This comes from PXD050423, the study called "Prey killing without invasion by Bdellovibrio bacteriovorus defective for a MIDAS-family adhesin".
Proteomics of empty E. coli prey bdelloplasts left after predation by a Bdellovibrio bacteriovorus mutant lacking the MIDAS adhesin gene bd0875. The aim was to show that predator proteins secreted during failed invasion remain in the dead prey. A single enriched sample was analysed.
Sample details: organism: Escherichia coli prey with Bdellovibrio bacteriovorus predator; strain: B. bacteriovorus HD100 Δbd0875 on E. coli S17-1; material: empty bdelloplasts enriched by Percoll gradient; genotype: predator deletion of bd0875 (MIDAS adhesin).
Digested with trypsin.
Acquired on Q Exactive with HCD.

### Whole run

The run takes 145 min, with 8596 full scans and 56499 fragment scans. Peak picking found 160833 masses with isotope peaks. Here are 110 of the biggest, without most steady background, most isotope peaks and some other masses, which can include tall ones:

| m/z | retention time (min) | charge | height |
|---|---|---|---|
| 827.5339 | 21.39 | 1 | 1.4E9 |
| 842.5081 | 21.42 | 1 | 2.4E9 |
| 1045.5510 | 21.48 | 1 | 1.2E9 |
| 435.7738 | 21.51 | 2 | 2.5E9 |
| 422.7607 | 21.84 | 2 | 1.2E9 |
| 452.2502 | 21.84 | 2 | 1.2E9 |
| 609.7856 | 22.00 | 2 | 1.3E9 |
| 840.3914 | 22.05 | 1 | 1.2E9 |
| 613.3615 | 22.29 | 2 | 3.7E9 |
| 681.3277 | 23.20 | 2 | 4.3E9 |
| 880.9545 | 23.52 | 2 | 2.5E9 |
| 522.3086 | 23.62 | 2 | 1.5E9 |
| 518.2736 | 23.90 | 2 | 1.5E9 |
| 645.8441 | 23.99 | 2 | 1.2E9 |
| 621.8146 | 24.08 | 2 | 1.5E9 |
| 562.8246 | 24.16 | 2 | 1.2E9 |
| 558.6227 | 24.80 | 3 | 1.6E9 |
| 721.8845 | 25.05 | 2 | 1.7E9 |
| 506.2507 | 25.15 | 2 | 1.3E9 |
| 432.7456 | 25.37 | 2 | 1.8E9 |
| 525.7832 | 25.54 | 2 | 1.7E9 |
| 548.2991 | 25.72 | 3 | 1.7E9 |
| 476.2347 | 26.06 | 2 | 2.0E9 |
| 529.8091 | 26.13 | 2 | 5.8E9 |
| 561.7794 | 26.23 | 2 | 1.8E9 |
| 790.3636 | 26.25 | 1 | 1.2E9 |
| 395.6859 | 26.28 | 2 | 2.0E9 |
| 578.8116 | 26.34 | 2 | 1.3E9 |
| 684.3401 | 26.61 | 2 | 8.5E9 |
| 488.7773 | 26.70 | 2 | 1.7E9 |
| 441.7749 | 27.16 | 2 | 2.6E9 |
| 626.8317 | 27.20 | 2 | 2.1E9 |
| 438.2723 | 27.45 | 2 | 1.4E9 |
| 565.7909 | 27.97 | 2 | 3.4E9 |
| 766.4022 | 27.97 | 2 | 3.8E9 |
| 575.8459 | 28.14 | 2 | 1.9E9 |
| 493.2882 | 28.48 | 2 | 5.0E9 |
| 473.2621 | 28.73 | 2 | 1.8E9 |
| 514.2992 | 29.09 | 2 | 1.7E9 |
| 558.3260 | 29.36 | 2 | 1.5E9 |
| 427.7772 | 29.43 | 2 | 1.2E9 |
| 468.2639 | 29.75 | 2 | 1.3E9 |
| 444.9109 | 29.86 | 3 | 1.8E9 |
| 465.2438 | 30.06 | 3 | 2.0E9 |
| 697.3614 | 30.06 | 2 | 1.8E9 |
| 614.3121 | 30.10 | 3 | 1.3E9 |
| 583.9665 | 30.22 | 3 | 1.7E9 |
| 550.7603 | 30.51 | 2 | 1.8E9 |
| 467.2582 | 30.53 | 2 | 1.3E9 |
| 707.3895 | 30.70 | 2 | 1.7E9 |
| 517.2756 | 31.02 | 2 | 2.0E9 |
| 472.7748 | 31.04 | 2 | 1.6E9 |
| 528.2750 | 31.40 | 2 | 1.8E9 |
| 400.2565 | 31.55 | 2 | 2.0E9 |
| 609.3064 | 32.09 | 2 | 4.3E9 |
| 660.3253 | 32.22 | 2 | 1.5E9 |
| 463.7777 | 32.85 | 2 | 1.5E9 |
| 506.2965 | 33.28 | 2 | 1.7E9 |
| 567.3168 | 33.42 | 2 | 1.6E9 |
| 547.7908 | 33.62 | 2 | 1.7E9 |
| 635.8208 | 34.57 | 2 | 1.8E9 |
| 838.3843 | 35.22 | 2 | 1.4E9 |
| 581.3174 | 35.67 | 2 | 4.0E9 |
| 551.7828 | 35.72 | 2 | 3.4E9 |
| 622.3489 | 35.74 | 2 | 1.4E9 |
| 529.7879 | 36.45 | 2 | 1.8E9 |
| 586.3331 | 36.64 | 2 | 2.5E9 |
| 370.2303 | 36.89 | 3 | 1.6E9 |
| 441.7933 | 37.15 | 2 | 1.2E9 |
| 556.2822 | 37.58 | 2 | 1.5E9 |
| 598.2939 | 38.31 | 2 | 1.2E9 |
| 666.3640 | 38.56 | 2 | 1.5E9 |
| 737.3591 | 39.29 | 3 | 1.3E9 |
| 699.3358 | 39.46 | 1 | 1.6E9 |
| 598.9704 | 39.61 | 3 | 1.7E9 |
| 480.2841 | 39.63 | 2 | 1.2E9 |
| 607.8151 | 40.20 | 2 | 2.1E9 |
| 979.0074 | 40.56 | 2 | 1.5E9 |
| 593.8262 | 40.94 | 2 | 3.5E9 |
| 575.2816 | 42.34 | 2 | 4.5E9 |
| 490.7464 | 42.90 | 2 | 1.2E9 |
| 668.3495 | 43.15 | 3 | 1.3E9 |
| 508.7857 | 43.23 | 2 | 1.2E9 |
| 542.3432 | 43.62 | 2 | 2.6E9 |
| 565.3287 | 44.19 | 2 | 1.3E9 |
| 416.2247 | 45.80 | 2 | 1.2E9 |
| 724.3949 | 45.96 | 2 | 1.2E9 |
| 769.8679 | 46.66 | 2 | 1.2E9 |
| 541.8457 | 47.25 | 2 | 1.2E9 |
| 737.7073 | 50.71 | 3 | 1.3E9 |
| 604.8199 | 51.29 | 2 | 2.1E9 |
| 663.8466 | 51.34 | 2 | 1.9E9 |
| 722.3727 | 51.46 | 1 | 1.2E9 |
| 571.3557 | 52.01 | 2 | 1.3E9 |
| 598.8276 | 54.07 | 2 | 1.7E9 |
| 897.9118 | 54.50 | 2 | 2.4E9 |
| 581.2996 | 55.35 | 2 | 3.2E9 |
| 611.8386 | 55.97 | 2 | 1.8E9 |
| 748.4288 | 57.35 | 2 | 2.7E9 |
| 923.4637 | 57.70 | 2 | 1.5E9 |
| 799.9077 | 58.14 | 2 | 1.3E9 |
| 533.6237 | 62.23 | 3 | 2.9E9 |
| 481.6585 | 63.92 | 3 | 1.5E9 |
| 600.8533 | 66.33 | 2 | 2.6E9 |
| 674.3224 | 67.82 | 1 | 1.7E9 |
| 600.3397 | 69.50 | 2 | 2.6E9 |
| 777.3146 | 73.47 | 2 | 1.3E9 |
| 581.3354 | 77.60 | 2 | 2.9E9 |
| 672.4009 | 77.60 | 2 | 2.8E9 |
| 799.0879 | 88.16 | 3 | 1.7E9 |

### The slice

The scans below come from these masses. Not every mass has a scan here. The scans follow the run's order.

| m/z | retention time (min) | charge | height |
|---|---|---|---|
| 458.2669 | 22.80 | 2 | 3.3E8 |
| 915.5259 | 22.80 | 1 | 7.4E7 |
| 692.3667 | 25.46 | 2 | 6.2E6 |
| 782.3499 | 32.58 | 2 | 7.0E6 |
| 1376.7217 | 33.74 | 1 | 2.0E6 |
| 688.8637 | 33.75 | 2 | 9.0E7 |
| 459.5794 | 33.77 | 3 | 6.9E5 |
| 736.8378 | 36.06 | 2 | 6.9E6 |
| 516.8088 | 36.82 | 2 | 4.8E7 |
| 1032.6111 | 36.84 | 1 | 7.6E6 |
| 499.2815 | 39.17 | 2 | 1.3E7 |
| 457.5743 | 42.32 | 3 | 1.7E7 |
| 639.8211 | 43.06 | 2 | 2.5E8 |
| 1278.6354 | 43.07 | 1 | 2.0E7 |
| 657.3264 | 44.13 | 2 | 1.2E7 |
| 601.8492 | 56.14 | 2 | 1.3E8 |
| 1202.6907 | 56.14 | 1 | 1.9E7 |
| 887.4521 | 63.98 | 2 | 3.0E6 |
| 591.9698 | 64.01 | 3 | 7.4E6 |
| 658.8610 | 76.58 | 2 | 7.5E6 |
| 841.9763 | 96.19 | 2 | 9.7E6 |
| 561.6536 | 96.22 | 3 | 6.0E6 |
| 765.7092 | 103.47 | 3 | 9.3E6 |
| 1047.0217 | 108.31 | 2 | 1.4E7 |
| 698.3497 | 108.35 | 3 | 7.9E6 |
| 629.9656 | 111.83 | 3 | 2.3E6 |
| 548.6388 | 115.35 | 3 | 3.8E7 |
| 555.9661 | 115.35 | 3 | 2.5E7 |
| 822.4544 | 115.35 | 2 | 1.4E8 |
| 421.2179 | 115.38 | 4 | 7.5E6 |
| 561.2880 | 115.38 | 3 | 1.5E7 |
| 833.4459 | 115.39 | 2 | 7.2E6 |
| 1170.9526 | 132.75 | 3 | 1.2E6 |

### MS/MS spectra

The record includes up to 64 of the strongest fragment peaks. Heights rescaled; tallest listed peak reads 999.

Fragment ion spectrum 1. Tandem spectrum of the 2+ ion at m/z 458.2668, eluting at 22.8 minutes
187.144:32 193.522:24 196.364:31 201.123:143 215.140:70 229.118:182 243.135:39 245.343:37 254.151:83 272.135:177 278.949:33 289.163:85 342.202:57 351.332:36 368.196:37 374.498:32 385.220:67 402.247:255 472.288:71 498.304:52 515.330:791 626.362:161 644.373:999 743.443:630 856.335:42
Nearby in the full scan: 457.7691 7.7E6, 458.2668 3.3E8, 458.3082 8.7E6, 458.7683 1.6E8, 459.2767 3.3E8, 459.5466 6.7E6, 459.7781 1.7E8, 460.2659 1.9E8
Assignment: ATVELLNR
ID confidence: 98%
Close rivals: none found
Interpreted peaks:
201.123  int(TV)
215.140  int(EL-CO)
229.118  int(VE)
243.135  int(EL)
254.151  b3-H2O
272.135  y2-NH3
289.163  y2
342.202  int(VEL)
385.220  y3-NH3
402.247  y3
498.304  y4-NH3
515.330  y4
626.362  y5-H2O
644.373  y5
743.443  y6

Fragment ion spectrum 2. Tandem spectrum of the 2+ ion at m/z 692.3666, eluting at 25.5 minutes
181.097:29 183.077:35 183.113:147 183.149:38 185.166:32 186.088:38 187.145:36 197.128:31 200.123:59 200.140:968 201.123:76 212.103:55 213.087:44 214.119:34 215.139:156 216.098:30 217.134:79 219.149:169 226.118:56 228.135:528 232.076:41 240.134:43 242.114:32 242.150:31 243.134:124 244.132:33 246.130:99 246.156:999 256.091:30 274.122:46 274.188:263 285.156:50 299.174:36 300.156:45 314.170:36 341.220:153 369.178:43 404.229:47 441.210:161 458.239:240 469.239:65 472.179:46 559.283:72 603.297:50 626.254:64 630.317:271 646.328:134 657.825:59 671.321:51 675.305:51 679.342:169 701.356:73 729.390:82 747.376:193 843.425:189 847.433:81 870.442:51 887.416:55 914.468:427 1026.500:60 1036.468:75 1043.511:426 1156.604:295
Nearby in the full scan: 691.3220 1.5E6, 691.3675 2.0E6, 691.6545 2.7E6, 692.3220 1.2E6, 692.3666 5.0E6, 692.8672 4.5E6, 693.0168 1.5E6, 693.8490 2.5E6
Assignment: NIIEANVATPDAR
ID confidence: 99%
Close rivals: none found
Interpreted peaks:
186.088  int(AN)
200.140  a2
213.087  int(PD)
214.119  int(NV)
215.139  int(IE-CO)
228.135  b2
243.134  int(IE)
246.156  y2
285.156  int(ANV)
314.170  int(IEA)
341.220  b3
441.210  y4-NH3
458.239  y4
559.283  y5
630.317  y6
729.390  y7
843.425  y8
914.468  y9
1026.500  y10-NH3
1043.511  y10
1156.604  y11

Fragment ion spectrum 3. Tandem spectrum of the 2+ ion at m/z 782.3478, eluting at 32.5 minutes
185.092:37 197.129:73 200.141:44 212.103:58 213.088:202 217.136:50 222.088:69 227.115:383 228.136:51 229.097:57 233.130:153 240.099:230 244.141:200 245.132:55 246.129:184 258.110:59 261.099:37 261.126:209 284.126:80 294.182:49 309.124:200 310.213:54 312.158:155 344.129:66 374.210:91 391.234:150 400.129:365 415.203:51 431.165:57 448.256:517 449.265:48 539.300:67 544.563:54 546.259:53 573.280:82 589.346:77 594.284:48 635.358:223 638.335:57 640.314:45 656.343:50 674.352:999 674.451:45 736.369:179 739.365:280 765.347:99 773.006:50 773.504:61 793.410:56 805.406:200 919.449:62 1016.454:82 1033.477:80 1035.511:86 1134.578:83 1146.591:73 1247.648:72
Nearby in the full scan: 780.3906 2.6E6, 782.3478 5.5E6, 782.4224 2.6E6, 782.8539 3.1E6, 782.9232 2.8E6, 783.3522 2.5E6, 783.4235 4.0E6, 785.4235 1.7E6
Assignment: EQC(+57.02)LNNMPEGPFK
ID confidence: 99%
Close rivals: none found
Interpreted peaks:
200.141  int(LN-CO)
228.136  int(LN)
240.099  b2-H2O
258.110  b2
284.126  int(PEG)
294.182  y2
374.210  y3-NH3
391.234  y3
400.129  b3-H2O
448.256  y4
656.343  y6-H2O
674.352  y6
805.406  y7
919.449  y8
1016.454  y9-NH3
1033.477  y9

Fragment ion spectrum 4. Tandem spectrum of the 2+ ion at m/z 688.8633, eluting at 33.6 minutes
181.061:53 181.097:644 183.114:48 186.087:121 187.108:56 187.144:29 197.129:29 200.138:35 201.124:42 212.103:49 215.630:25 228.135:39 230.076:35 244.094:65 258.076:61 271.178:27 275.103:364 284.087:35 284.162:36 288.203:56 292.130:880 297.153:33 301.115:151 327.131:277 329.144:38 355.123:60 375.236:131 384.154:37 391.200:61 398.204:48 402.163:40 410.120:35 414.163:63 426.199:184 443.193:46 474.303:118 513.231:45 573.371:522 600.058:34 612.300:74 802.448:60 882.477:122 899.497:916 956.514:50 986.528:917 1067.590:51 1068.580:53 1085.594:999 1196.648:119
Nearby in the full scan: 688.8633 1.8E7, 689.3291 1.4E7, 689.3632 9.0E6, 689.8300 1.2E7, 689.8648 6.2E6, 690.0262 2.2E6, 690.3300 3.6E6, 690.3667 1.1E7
Assignment: YQVSPNDVVSIR
ID confidence: 99%
Close rivals: none found
Interpreted peaks:
183.114  int(SI-H2O)
187.108  int(VS)
200.138  int(QV-CO)
201.124  int(SI)
212.103  int(PN)
228.135  int(QV)
230.076  int(ND)
271.178  y2-NH3
275.103  b2-NH3
284.162  int(VSP)
288.203  y2
292.130  b2
327.131  int(PND)
329.144  int(NDV)
375.236  y3
391.200  b3
398.204  int(VSPN)
414.163  int(SPND)
426.199  int(PNDV)
474.303  y4
573.371  y5
612.300  int(PNDVVS)
802.448  y7
882.477  y8-NH3
899.497  y8
986.528  y9
1067.590  y10-H2O
1068.580  y10-NH3
1085.594  y10
1196.648  y11-NH3

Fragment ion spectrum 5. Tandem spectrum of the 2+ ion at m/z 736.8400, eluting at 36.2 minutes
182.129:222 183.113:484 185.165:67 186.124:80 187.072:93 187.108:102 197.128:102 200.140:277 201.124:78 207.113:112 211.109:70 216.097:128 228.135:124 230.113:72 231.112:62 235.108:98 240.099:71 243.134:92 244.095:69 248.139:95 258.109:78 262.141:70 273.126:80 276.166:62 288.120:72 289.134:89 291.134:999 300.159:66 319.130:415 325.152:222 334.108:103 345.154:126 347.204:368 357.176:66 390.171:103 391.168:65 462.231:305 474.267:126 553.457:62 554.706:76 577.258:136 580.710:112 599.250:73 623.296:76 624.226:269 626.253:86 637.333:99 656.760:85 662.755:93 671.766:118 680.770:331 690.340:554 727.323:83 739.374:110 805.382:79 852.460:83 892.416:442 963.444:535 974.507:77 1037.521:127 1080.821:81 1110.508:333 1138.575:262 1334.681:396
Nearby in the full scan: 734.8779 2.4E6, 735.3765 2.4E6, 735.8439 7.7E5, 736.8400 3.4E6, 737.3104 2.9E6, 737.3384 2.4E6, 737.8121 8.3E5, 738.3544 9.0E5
Assignment: FSQFASDLDDATR
ID confidence: 99%
Close rivals: none found
Interpreted peaks:
207.113  a2
235.108  b2
276.166  y2
288.120  int(DAT)
345.154  b3-H2O
347.204  y3
462.231  y4
577.258  y5
690.340  y6
963.444  y9
1110.508  y10

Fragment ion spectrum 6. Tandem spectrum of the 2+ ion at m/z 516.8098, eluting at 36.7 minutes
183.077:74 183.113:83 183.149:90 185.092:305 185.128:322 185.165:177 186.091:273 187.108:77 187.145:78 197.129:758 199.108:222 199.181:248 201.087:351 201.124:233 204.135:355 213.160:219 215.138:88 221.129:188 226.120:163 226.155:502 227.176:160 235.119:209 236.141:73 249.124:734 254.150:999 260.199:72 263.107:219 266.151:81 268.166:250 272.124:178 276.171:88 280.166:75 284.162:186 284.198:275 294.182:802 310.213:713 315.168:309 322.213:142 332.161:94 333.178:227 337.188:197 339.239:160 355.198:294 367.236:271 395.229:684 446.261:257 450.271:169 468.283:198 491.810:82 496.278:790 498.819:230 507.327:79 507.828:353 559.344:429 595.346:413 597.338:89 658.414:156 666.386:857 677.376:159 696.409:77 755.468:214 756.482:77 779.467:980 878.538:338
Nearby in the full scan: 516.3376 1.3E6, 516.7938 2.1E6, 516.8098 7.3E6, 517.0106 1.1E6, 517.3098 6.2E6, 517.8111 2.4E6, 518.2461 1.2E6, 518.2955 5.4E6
Assignment: GPVLAVTTFK
ID confidence: 99%
Close rivals: none found
Interpreted peaks:
226.155  a3
236.141  b3-H2O
254.150  b3
276.171  y2-H2O
284.198  int(VLA)
294.182  y2
310.213  int(PVL)
339.239  a4
367.236  b4
395.229  y3
496.278  y4
595.346  y5
666.386  y6
779.467  y7
878.538  y8

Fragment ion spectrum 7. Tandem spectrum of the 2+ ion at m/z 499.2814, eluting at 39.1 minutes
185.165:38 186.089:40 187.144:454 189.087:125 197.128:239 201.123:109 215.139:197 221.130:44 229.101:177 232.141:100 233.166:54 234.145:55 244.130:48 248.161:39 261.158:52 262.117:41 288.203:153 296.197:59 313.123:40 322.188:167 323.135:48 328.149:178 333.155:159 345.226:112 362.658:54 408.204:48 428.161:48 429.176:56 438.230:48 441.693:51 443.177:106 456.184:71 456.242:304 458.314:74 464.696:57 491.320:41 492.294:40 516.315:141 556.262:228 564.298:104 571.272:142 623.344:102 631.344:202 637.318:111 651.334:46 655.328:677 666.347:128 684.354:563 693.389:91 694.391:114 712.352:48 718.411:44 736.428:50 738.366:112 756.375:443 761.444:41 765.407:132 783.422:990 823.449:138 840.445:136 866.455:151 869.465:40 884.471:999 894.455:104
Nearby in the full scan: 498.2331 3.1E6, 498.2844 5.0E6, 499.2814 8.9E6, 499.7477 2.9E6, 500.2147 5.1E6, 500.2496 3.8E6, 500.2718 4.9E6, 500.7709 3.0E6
Assignment: LTVLDSLSK, carrying a sodium ion in place of a proton (+21.982 Da) at an undetermined site
ID confidence: 90%
Close rivals: none found
Interpreted peaks:
187.144  a2
197.128  b2-H2O
201.123  int(TV)
215.139  b2
234.145  y2
296.197  b3-H2O
564.298  b5
571.272  y5
651.334  b6
666.347  y6-H2O
684.354  y6
765.407  y7-H2O
783.422  y7
866.455  y8-H2O
884.471  y8

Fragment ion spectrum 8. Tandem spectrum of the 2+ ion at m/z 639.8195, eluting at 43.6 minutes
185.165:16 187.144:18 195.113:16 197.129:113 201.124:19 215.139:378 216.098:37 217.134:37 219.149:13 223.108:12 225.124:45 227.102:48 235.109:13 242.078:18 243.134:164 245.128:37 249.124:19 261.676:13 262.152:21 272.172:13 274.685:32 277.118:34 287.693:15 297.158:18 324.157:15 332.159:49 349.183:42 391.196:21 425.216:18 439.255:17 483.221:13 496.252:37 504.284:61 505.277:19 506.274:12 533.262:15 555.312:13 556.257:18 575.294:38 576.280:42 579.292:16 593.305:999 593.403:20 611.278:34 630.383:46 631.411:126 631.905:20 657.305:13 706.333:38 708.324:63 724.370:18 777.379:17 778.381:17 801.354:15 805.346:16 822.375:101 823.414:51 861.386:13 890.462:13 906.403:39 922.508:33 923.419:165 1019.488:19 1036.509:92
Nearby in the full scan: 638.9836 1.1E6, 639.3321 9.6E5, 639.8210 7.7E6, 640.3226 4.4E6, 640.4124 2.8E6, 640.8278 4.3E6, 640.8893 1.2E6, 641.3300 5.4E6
Assignment: ELLTNDPFSSR
ID confidence: 99%
Close rivals: none found
Interpreted peaks:
215.139  a2
216.098  int(TN)
225.124  b2-H2O
235.109  int(FS)
243.134  b2
245.128  y2-NH3
262.152  y2
297.158  y5++
332.159  y3-NH3
349.183  y3
439.255  b4-H2O
496.252  y4
575.294  y10++
576.280  y5-NH3
593.305  y5
805.346  y7-NH3
822.375  y7
906.403  y8-NH3
923.419  y8
1019.488  y9-NH3
1036.509  y9

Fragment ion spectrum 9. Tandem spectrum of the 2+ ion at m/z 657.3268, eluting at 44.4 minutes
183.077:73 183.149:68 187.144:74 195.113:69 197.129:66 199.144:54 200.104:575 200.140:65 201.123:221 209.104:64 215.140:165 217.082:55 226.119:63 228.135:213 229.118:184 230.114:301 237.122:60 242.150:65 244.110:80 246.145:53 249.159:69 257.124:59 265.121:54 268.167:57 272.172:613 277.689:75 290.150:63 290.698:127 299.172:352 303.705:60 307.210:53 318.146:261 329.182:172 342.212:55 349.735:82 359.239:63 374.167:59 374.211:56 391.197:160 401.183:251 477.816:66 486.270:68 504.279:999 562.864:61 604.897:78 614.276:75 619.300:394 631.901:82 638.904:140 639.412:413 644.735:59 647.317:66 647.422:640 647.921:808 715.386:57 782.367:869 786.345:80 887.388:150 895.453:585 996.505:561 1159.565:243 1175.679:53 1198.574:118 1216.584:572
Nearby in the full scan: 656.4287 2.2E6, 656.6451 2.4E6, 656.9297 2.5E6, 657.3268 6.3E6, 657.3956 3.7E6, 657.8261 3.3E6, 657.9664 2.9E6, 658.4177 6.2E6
Assignment: PGYTLYDLSER
ID confidence: 90%
Close rivals: none found
Interpreted peaks:
187.144  int(TL-CO)
197.129  int(TL-H2O)
201.123  int(LS)
215.140  int(TL)
217.082  int(SE)
229.118  int(DL)
237.122  int(YT-CO)
265.121  int(YT)
290.150  a3
318.146  b3
374.167  y3-NH3
391.197  y3
401.183  b4-H2O
486.270  y4-H2O
504.279  y4
619.300  y5
782.367  y6
895.453  y7
996.505  y8
1159.565  y9
1198.574  y10-H2O
1216.584  y10

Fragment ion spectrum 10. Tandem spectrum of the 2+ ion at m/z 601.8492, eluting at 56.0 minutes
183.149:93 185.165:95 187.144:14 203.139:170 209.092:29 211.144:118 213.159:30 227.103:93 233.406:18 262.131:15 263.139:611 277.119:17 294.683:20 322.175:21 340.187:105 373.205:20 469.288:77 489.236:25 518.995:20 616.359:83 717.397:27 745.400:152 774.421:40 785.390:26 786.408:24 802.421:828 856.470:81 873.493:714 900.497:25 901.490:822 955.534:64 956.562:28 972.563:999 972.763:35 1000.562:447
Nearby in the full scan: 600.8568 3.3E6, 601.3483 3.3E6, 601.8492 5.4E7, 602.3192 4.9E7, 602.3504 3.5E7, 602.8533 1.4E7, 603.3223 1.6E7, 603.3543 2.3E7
Assignment: RLQAFEGVVIA
ID confidence: 99%
Close rivals: none found
Interpreted peaks:
185.165  int(VI-CO)
203.139  y2
213.159  int(VI)
277.119  int(FE)
373.205  b6++
469.288  b4
616.359  b5
745.400  b6
774.421  a7
785.390  b7-NH3
802.421  b7
873.493  a8
901.490  b8
972.563  a9
1000.562  b9

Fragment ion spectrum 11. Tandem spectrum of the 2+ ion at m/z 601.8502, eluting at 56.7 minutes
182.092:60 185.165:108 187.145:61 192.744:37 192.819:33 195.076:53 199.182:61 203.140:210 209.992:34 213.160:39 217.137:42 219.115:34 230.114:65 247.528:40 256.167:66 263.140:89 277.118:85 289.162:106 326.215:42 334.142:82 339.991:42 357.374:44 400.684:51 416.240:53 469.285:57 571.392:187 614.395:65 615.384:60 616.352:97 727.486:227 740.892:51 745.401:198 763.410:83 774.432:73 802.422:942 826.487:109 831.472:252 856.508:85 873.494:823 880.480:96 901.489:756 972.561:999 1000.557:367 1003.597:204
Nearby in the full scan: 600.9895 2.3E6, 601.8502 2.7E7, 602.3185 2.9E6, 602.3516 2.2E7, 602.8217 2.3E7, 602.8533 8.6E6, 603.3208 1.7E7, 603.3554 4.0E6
The same precursor as scan 10. Recurring here: that scan's b4, b5, b6, b7, b8, b9 and y2.
Assignment: RLQAFEGVVIA
ID confidence: 99%
Close rivals: none found
Interpreted peaks:
203.140  y2
256.167  int(GVV)
334.142  int(FEG)
469.285  b4
616.352  b5
745.401  b6
802.422  b7
873.494  a8
901.489  b8
972.561  a9
1000.557  b9

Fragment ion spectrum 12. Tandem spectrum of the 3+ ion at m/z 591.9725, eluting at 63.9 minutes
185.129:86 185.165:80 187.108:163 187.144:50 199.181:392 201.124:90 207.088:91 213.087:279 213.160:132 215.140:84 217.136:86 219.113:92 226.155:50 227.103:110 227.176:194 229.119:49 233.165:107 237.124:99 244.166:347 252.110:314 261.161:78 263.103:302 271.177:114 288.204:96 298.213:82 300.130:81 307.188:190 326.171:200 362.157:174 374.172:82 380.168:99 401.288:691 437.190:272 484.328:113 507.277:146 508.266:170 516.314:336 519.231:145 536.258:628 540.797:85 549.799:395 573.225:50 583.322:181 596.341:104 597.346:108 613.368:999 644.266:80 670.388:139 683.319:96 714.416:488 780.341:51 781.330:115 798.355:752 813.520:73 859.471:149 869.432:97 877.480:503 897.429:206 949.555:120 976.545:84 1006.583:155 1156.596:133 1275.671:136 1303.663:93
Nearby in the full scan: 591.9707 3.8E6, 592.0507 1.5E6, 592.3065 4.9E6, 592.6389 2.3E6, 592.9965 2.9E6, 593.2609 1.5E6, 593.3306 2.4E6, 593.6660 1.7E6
Assignment: HNQGVFDVYTPDILR
ID confidence: 99%
Close rivals: none found
Interpreted peaks:
199.181  int(IL-CO)
201.124  int(DI-CO)
213.087  int(PD)
227.176  int(IL)
229.119  int(DI)
252.110  b2
263.103  int(FD)
271.177  y2-NH3
288.204  y2
300.130  int(NQG)
307.188  y5++
326.171  int(PDI)
362.157  b3-H2O
380.168  b3
401.288  y3
437.190  b4
508.266  a5
516.314  y4
519.231  b5-NH3
536.258  b5
596.341  y5-NH3
613.368  y5
714.416  y6
780.341  b7-H2O
781.330  b7-NH3
798.355  b7
859.471  y7-H2O
869.432  a8
877.480  y7
897.429  b8
976.545  y8

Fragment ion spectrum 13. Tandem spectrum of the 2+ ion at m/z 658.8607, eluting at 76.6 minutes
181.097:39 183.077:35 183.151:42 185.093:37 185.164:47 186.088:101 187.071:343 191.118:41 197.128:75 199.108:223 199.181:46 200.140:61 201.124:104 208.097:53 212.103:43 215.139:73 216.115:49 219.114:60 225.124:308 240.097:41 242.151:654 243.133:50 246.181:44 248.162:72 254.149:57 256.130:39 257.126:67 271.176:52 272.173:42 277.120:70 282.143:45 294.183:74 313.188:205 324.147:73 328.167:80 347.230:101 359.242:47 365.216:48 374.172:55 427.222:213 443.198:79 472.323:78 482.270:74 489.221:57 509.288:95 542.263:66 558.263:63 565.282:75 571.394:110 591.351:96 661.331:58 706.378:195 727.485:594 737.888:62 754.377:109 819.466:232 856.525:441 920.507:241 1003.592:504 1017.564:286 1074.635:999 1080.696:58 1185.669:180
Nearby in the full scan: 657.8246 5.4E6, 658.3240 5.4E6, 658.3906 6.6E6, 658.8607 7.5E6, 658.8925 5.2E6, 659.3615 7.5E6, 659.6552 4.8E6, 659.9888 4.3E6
Assignment: EGIPTLDMLTVK
ID confidence: 99%
Close rivals: none found
Interpreted peaks:
187.071  b2
246.181  y2
282.143  b3-H2O
347.230  y3
509.288  y9++
591.351  y5
706.378  y6
819.466  y7
920.507  y8
1017.564  y9

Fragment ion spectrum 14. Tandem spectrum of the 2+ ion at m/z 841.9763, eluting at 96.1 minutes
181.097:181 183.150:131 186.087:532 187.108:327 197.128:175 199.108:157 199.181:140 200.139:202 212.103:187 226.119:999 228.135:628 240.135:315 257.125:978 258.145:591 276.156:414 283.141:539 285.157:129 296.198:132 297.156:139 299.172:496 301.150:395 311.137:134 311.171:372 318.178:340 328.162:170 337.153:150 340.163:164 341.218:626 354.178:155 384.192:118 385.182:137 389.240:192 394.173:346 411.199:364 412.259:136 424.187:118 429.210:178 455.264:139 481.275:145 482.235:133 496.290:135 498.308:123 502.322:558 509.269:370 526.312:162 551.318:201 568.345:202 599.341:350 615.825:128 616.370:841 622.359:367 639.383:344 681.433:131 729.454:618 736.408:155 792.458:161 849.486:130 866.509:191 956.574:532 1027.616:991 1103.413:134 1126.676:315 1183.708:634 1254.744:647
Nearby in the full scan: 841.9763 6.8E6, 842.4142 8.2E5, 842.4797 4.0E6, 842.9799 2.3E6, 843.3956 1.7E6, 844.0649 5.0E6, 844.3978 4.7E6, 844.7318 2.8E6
Assignment: ATAGQAGVANLLNLIEK
ID confidence: 99%
Close rivals: none found
Interpreted peaks:
186.087  int(GQ)
200.139  int(NL-CO)
226.119  b3-H2O
228.135  int(NL)
257.125  int(AGQ)
258.145  y2-H2O
276.156  y2
283.141  b4-H2O
285.157  int(VAN)
299.172  int(ANL)
301.150  b4
328.162  int(AGQA)
341.218  int(NLL)
389.240  y3
411.199  b5-H2O
412.259  int(ANLL)
429.210  b5
455.264  int(NLLN)
482.235  b6-H2O
502.322  y4
599.341  y5-NH3
616.370  y5
729.454  y6
956.574  y8
1027.616  y9
1126.676  y10
1183.708  y11
1254.744  y12

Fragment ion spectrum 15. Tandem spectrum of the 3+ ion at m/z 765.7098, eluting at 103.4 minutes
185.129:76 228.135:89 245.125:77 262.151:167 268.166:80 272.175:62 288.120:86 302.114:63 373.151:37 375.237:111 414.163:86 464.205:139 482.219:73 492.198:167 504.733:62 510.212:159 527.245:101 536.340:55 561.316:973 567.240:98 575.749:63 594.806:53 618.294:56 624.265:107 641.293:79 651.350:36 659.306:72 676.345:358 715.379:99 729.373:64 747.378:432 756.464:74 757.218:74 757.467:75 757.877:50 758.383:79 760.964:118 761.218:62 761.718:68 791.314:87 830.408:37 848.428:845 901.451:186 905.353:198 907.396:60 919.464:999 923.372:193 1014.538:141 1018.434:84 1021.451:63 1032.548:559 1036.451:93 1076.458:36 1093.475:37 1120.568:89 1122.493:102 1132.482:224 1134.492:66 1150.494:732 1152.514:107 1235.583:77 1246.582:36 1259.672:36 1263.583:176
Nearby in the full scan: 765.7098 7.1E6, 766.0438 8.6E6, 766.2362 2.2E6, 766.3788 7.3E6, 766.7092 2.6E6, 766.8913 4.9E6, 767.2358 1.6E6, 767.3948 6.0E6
Assignment: EWGHPSDNLGGILATADWLSR
ID confidence: 99%
Close rivals: none found
Interpreted peaks:
185.129  int(LA)
228.135  int(NL)
245.125  y2-NH3
262.151  y2
288.120  int(TAD)
302.114  int(DW)
373.151  b3
375.237  y3
414.163  int(PSDN)
482.219  a4
492.198  b4-H2O
510.212  b4
527.245  int(PSDNL)
561.316  y4
567.240  b11-NH3++
575.749  b11++
659.306  y5-NH3
676.345  y5
729.373  y6-H2O
747.378  y6
791.314  b7-H2O
830.408  y7-H2O
848.428  y7
901.451  y8-H2O
905.353  b8-H2O
919.464  y8
923.372  b8
1014.538  y9-H2O
1018.434  b9-H2O
1032.548  y9
1036.451  b9
1076.458  b10-NH3
1093.475  b10
1122.493  a11
1132.482  b11-H2O
1150.494  b11
1235.583  a12
1259.672  y12
1263.583  b12

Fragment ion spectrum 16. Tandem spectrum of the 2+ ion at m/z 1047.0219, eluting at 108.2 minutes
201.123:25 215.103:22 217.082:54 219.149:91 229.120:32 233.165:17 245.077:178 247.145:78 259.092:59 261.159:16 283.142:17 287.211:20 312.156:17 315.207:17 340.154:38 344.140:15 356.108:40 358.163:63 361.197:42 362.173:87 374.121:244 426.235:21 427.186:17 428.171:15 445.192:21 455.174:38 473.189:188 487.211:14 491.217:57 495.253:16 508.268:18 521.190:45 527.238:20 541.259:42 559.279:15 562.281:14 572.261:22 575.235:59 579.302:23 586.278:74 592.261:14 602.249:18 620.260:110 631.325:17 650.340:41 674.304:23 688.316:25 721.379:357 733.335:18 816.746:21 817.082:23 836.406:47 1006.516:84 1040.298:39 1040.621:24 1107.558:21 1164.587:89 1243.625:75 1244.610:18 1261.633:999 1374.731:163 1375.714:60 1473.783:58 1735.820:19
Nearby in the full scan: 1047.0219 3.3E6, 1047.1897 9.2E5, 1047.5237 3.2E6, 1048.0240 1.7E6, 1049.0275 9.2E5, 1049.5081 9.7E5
Assignment: FVDEEVLPGTGLDAAAFWR
ID confidence: 99%
Close rivals: none found
Interpreted peaks:
201.123  int(EV-CO)
215.103  int(VD)
217.082  int(DE-CO)
219.149  a2
229.120  int(EV)
245.077  int(DE)
247.145  b2
259.092  int(EE)
340.154  int(EEV-H2O)
356.108  int(DEE-H2O)
358.163  int(EEV)
361.197  y2
362.173  b3
374.121  int(DEE)
426.235  int(PGTGL)
473.189  int(VDEE)
491.217  b4
495.253  y9-NH3++
508.268  y3
541.259  int(PGTGLD)
562.281  y4-NH3
579.302  y4
592.261  a5
602.249  b5-H2O
620.260  b5
631.325  y12++
650.340  y5
721.379  y6
836.406  y7
1006.516  y9
1107.558  y10
1164.587  y11
1243.625  y12-H2O
1244.610  y12-NH3
1261.633  y12
1374.731  y13
1473.783  y14

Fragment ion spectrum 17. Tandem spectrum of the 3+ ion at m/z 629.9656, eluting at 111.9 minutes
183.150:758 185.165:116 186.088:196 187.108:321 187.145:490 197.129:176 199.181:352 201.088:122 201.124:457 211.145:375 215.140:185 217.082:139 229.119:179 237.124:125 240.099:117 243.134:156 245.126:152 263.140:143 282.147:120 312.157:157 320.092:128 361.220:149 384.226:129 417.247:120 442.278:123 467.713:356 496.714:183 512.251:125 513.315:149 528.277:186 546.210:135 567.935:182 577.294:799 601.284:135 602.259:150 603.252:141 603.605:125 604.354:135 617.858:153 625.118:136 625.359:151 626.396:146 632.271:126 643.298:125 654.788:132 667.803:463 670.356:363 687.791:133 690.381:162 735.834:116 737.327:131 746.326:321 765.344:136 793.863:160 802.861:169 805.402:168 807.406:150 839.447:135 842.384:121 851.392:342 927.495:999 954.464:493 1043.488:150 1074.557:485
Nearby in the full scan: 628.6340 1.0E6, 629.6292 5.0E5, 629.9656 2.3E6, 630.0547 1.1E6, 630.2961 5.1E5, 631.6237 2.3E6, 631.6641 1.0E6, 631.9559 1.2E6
Assignment: SVPLVEGVDFFNELER + a calcium ion in place of two protons (+37.947 Da) (site open)
ID confidence: 40%
Close rivals: none of these [60%]
Interpreted peaks:
187.108  b2
417.247  y3
528.277  y4-H2O
567.935  y14+++
625.359  b6
632.271  y10++
643.298  y5-NH3
687.791  y11-H2O++
737.327  y12-H2O++
746.326  y12++
793.863  y13-H2O++
802.861  y13++
807.406  y6
842.384  y14-H2O++
851.392  y14++
954.464  y7

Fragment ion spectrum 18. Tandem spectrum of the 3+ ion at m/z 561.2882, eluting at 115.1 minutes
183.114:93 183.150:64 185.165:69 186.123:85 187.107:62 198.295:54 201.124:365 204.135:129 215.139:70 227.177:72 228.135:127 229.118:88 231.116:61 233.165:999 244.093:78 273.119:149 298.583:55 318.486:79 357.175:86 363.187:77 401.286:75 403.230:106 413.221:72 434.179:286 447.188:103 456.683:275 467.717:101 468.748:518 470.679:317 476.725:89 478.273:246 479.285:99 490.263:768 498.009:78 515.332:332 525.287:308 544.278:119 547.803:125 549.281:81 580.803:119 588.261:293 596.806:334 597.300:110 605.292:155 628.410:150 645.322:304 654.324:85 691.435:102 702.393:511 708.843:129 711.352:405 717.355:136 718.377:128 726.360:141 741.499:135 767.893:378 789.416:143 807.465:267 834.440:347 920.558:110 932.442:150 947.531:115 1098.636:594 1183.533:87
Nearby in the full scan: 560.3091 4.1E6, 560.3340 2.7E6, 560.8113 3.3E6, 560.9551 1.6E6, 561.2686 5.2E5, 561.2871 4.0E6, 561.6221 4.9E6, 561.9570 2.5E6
Assignment: FINELLPVIDSLDR + a calcium ion in place of two protons (+37.947 Da) (site open)
ID confidence: 90%
Close rivals: none found
Interpreted peaks:
233.165  a2
273.119  y2-NH3
403.230  y3
490.263  y4
588.261  y5-NH3
605.292  y5
645.322  y11-H2O++
654.324  y11++
711.352  y12++
718.377  y6
767.893  y13++

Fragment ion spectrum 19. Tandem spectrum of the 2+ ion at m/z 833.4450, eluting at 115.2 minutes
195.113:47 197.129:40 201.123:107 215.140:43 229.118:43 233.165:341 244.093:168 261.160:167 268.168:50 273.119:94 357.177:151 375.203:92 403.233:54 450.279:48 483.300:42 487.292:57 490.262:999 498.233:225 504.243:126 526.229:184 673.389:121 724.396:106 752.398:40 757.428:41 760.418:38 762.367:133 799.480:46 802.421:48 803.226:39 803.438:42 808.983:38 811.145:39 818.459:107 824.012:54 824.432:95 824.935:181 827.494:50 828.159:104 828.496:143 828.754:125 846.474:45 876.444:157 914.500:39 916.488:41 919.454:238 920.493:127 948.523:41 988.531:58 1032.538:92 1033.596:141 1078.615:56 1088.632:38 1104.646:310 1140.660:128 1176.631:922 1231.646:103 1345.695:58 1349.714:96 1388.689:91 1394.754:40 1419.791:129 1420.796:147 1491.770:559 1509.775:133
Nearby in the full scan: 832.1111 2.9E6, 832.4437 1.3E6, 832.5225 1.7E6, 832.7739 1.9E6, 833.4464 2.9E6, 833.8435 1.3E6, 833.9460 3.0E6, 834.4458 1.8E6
Assignment: FINELLPVIDSLDR and a sodium ion in place of a proton (+21.982 Da), position not fixed by the fragments
ID confidence: 90%
Close rivals: none found
Interpreted peaks:
197.129  int(PV)
201.123  int(SL)
229.118  int(ID)
233.165  a2
261.160  b2
273.119  y2-NH3
375.203  b3
403.233  y3
490.262  y4
498.233  a4
526.229  b4
752.398  b6
824.432  precursor-H2O++
824.935  precursor-NH3++
914.500  y8
948.523  b8
1140.660  y10
1176.631  b10
1388.689  y12-NH3
1491.770  b13

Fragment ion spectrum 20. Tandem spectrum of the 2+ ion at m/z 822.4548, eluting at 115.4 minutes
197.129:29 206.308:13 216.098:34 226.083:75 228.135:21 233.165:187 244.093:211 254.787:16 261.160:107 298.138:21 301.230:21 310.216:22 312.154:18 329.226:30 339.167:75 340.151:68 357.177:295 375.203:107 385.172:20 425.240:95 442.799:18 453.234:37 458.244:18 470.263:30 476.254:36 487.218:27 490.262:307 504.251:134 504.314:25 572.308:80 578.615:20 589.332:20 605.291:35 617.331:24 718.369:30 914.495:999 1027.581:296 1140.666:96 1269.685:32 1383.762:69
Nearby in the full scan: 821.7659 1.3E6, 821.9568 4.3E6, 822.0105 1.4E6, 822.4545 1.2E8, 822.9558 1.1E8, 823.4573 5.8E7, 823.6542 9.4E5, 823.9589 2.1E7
Compared with scan 19, the neutral mass is about 21.98 Da lighter. Shared peaks include that scan's b2, b3, y4, y8 and y10. Moved by the same mass: scan 19's b4 to 504.251.
Assignment: FINELLPVIDSLDR
ID confidence: 99%
Close rivals: none found
Interpreted peaks:
197.129  int(PV)
216.098  int(NE-CO)
226.083  int(NE-H2O)
228.135  int(IN)
233.165  a2
244.093  int(NE)
261.160  b2
310.216  int(LPV)
339.167  int(INE-H2O)
357.177  int(INE)
375.203  b3
425.240  int(PVID)
470.263  int(INEL)
476.254  a4
487.218  b4-NH3
490.262  y4
504.251  b4
589.332  a5
605.291  y5
617.331  b5
718.369  y6
914.495  y8
1027.581  y9
1140.666  y10
1383.762  y12

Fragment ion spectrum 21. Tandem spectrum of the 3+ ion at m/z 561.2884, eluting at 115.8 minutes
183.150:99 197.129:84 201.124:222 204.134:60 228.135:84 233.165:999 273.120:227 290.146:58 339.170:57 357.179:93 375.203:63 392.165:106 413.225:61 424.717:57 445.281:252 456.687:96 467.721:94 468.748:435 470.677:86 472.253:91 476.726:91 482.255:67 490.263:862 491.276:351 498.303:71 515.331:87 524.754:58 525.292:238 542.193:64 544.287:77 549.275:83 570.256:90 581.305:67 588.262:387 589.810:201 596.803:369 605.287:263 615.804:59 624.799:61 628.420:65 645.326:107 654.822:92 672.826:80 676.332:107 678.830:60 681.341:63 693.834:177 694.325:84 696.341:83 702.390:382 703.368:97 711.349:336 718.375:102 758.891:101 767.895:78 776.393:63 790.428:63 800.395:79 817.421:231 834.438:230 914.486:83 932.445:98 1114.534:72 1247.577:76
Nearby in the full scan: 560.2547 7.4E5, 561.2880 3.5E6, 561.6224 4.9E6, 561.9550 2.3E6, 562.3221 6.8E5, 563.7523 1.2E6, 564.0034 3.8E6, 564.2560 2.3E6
Same precursor as scan 18. The peaks in common include scan 18's y4, y5, y6, y12++ and y13++.
Assignment: FINELLPVIDSLDR with a calcium ion in place of two protons (+37.947 Da); the site is not settled
ID confidence: 90%
Close rivals: none found
Interpreted peaks:
233.165  a2
273.120  y2-NH3
290.146  y2
375.203  b3
472.253  y4-H2O
490.263  y4
542.193  b4
588.262  y5-NH3
605.287  y5
645.326  y11-H2O++
711.349  y12++
718.375  y6
758.891  y13-H2O++
767.895  y13++

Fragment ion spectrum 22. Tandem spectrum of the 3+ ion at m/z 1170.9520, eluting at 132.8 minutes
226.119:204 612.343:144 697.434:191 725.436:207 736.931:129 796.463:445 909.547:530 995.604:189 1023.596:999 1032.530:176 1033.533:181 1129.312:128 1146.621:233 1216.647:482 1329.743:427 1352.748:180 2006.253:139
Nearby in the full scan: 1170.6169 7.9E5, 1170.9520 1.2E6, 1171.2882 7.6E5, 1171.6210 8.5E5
Assignment: RAEIAAIALNPQMPDFNNTILALEQSGELLTR selected as M+1
ID confidence: 60%
Close rivals: RAEIAAIALNPQMPDFNN(+0.98)TILALEQSGELLTR [15%]; RAEIAAIALNPQMPDFN(+0.98)NTILALEQSGELLTR [15%]; none of these [10%]
Deamidation and a 13C precursor both add about 1 Da.
Interpreted peaks, taking the likeliest candidate:
226.119  int(PQ)
612.343  b6
697.434  a7
725.436  b7
796.463  b8
909.547  b9
1023.596  b10
1032.530  y9
1033.533  y9 M+1
1216.647  y11
1329.743  y12

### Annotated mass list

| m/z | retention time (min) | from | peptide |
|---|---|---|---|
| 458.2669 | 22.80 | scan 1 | ATVELLNR |
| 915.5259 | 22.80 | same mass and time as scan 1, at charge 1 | ATVELLNR |
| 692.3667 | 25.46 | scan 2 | NIIEANVATPDAR |
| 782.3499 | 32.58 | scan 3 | EQC(+57.02)LNNMPEGPFK |
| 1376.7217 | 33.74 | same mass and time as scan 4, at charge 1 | YQVSPNDVVSIR |
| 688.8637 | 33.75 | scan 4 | YQVSPNDVVSIR |
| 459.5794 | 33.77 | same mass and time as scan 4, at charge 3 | YQVSPNDVVSIR |
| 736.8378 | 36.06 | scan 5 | FSQFASDLDDATR |
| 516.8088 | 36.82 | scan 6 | GPVLAVTTFK |
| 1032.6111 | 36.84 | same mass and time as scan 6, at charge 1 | GPVLAVTTFK |
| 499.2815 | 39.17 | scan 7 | LTVLDSLSK with a sodium ion in place of a proton (+21.982 Da); the site is not settled |
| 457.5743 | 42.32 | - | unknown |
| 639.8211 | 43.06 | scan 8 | ELLTNDPFSSR |
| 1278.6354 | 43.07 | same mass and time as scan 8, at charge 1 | ELLTNDPFSSR |
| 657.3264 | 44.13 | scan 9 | PGYTLYDLSER |
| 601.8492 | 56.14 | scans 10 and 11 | RLQAFEGVVIA |
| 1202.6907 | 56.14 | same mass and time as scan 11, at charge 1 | RLQAFEGVVIA |
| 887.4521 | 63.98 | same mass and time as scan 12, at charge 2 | HNQGVFDVYTPDILR |
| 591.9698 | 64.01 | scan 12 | HNQGVFDVYTPDILR |
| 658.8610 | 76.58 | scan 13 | EGIPTLDMLTVK |
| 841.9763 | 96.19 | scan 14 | ATAGQAGVANLLNLIEK |
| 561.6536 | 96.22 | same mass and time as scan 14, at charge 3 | ATAGQAGVANLLNLIEK |
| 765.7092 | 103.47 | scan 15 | EWGHPSDNLGGILATADWLSR |
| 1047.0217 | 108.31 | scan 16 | FVDEEVLPGTGLDAAAFWR |
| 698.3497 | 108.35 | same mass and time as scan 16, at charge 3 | FVDEEVLPGTGLDAAAFWR |
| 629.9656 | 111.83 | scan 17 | SVPLVEGVDFFNELER plus a calcium ion in place of two protons (+37.947 Da), site not determined (only a guess) |
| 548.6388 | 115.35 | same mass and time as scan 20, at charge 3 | FINELLPVIDSLDR |
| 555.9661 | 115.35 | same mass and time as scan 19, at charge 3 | FINELLPVIDSLDR + a sodium ion in place of a proton (+21.982 Da) (site open) |
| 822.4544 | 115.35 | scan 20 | FINELLPVIDSLDR |
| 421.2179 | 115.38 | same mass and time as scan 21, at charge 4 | FINELLPVIDSLDR plus a calcium ion in place of two protons (+37.947 Da), site not determined |
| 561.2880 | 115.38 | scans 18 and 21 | FINELLPVIDSLDR + a calcium ion in place of two protons (+37.947 Da) (site open) |
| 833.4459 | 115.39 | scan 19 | FINELLPVIDSLDR with a sodium ion in place of a proton (+21.982 Da); the site is not settled |
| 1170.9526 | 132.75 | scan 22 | RAEIAAIALNPQMPDFNNTILALEQSGELLTR selected as M+1 (uncertain) |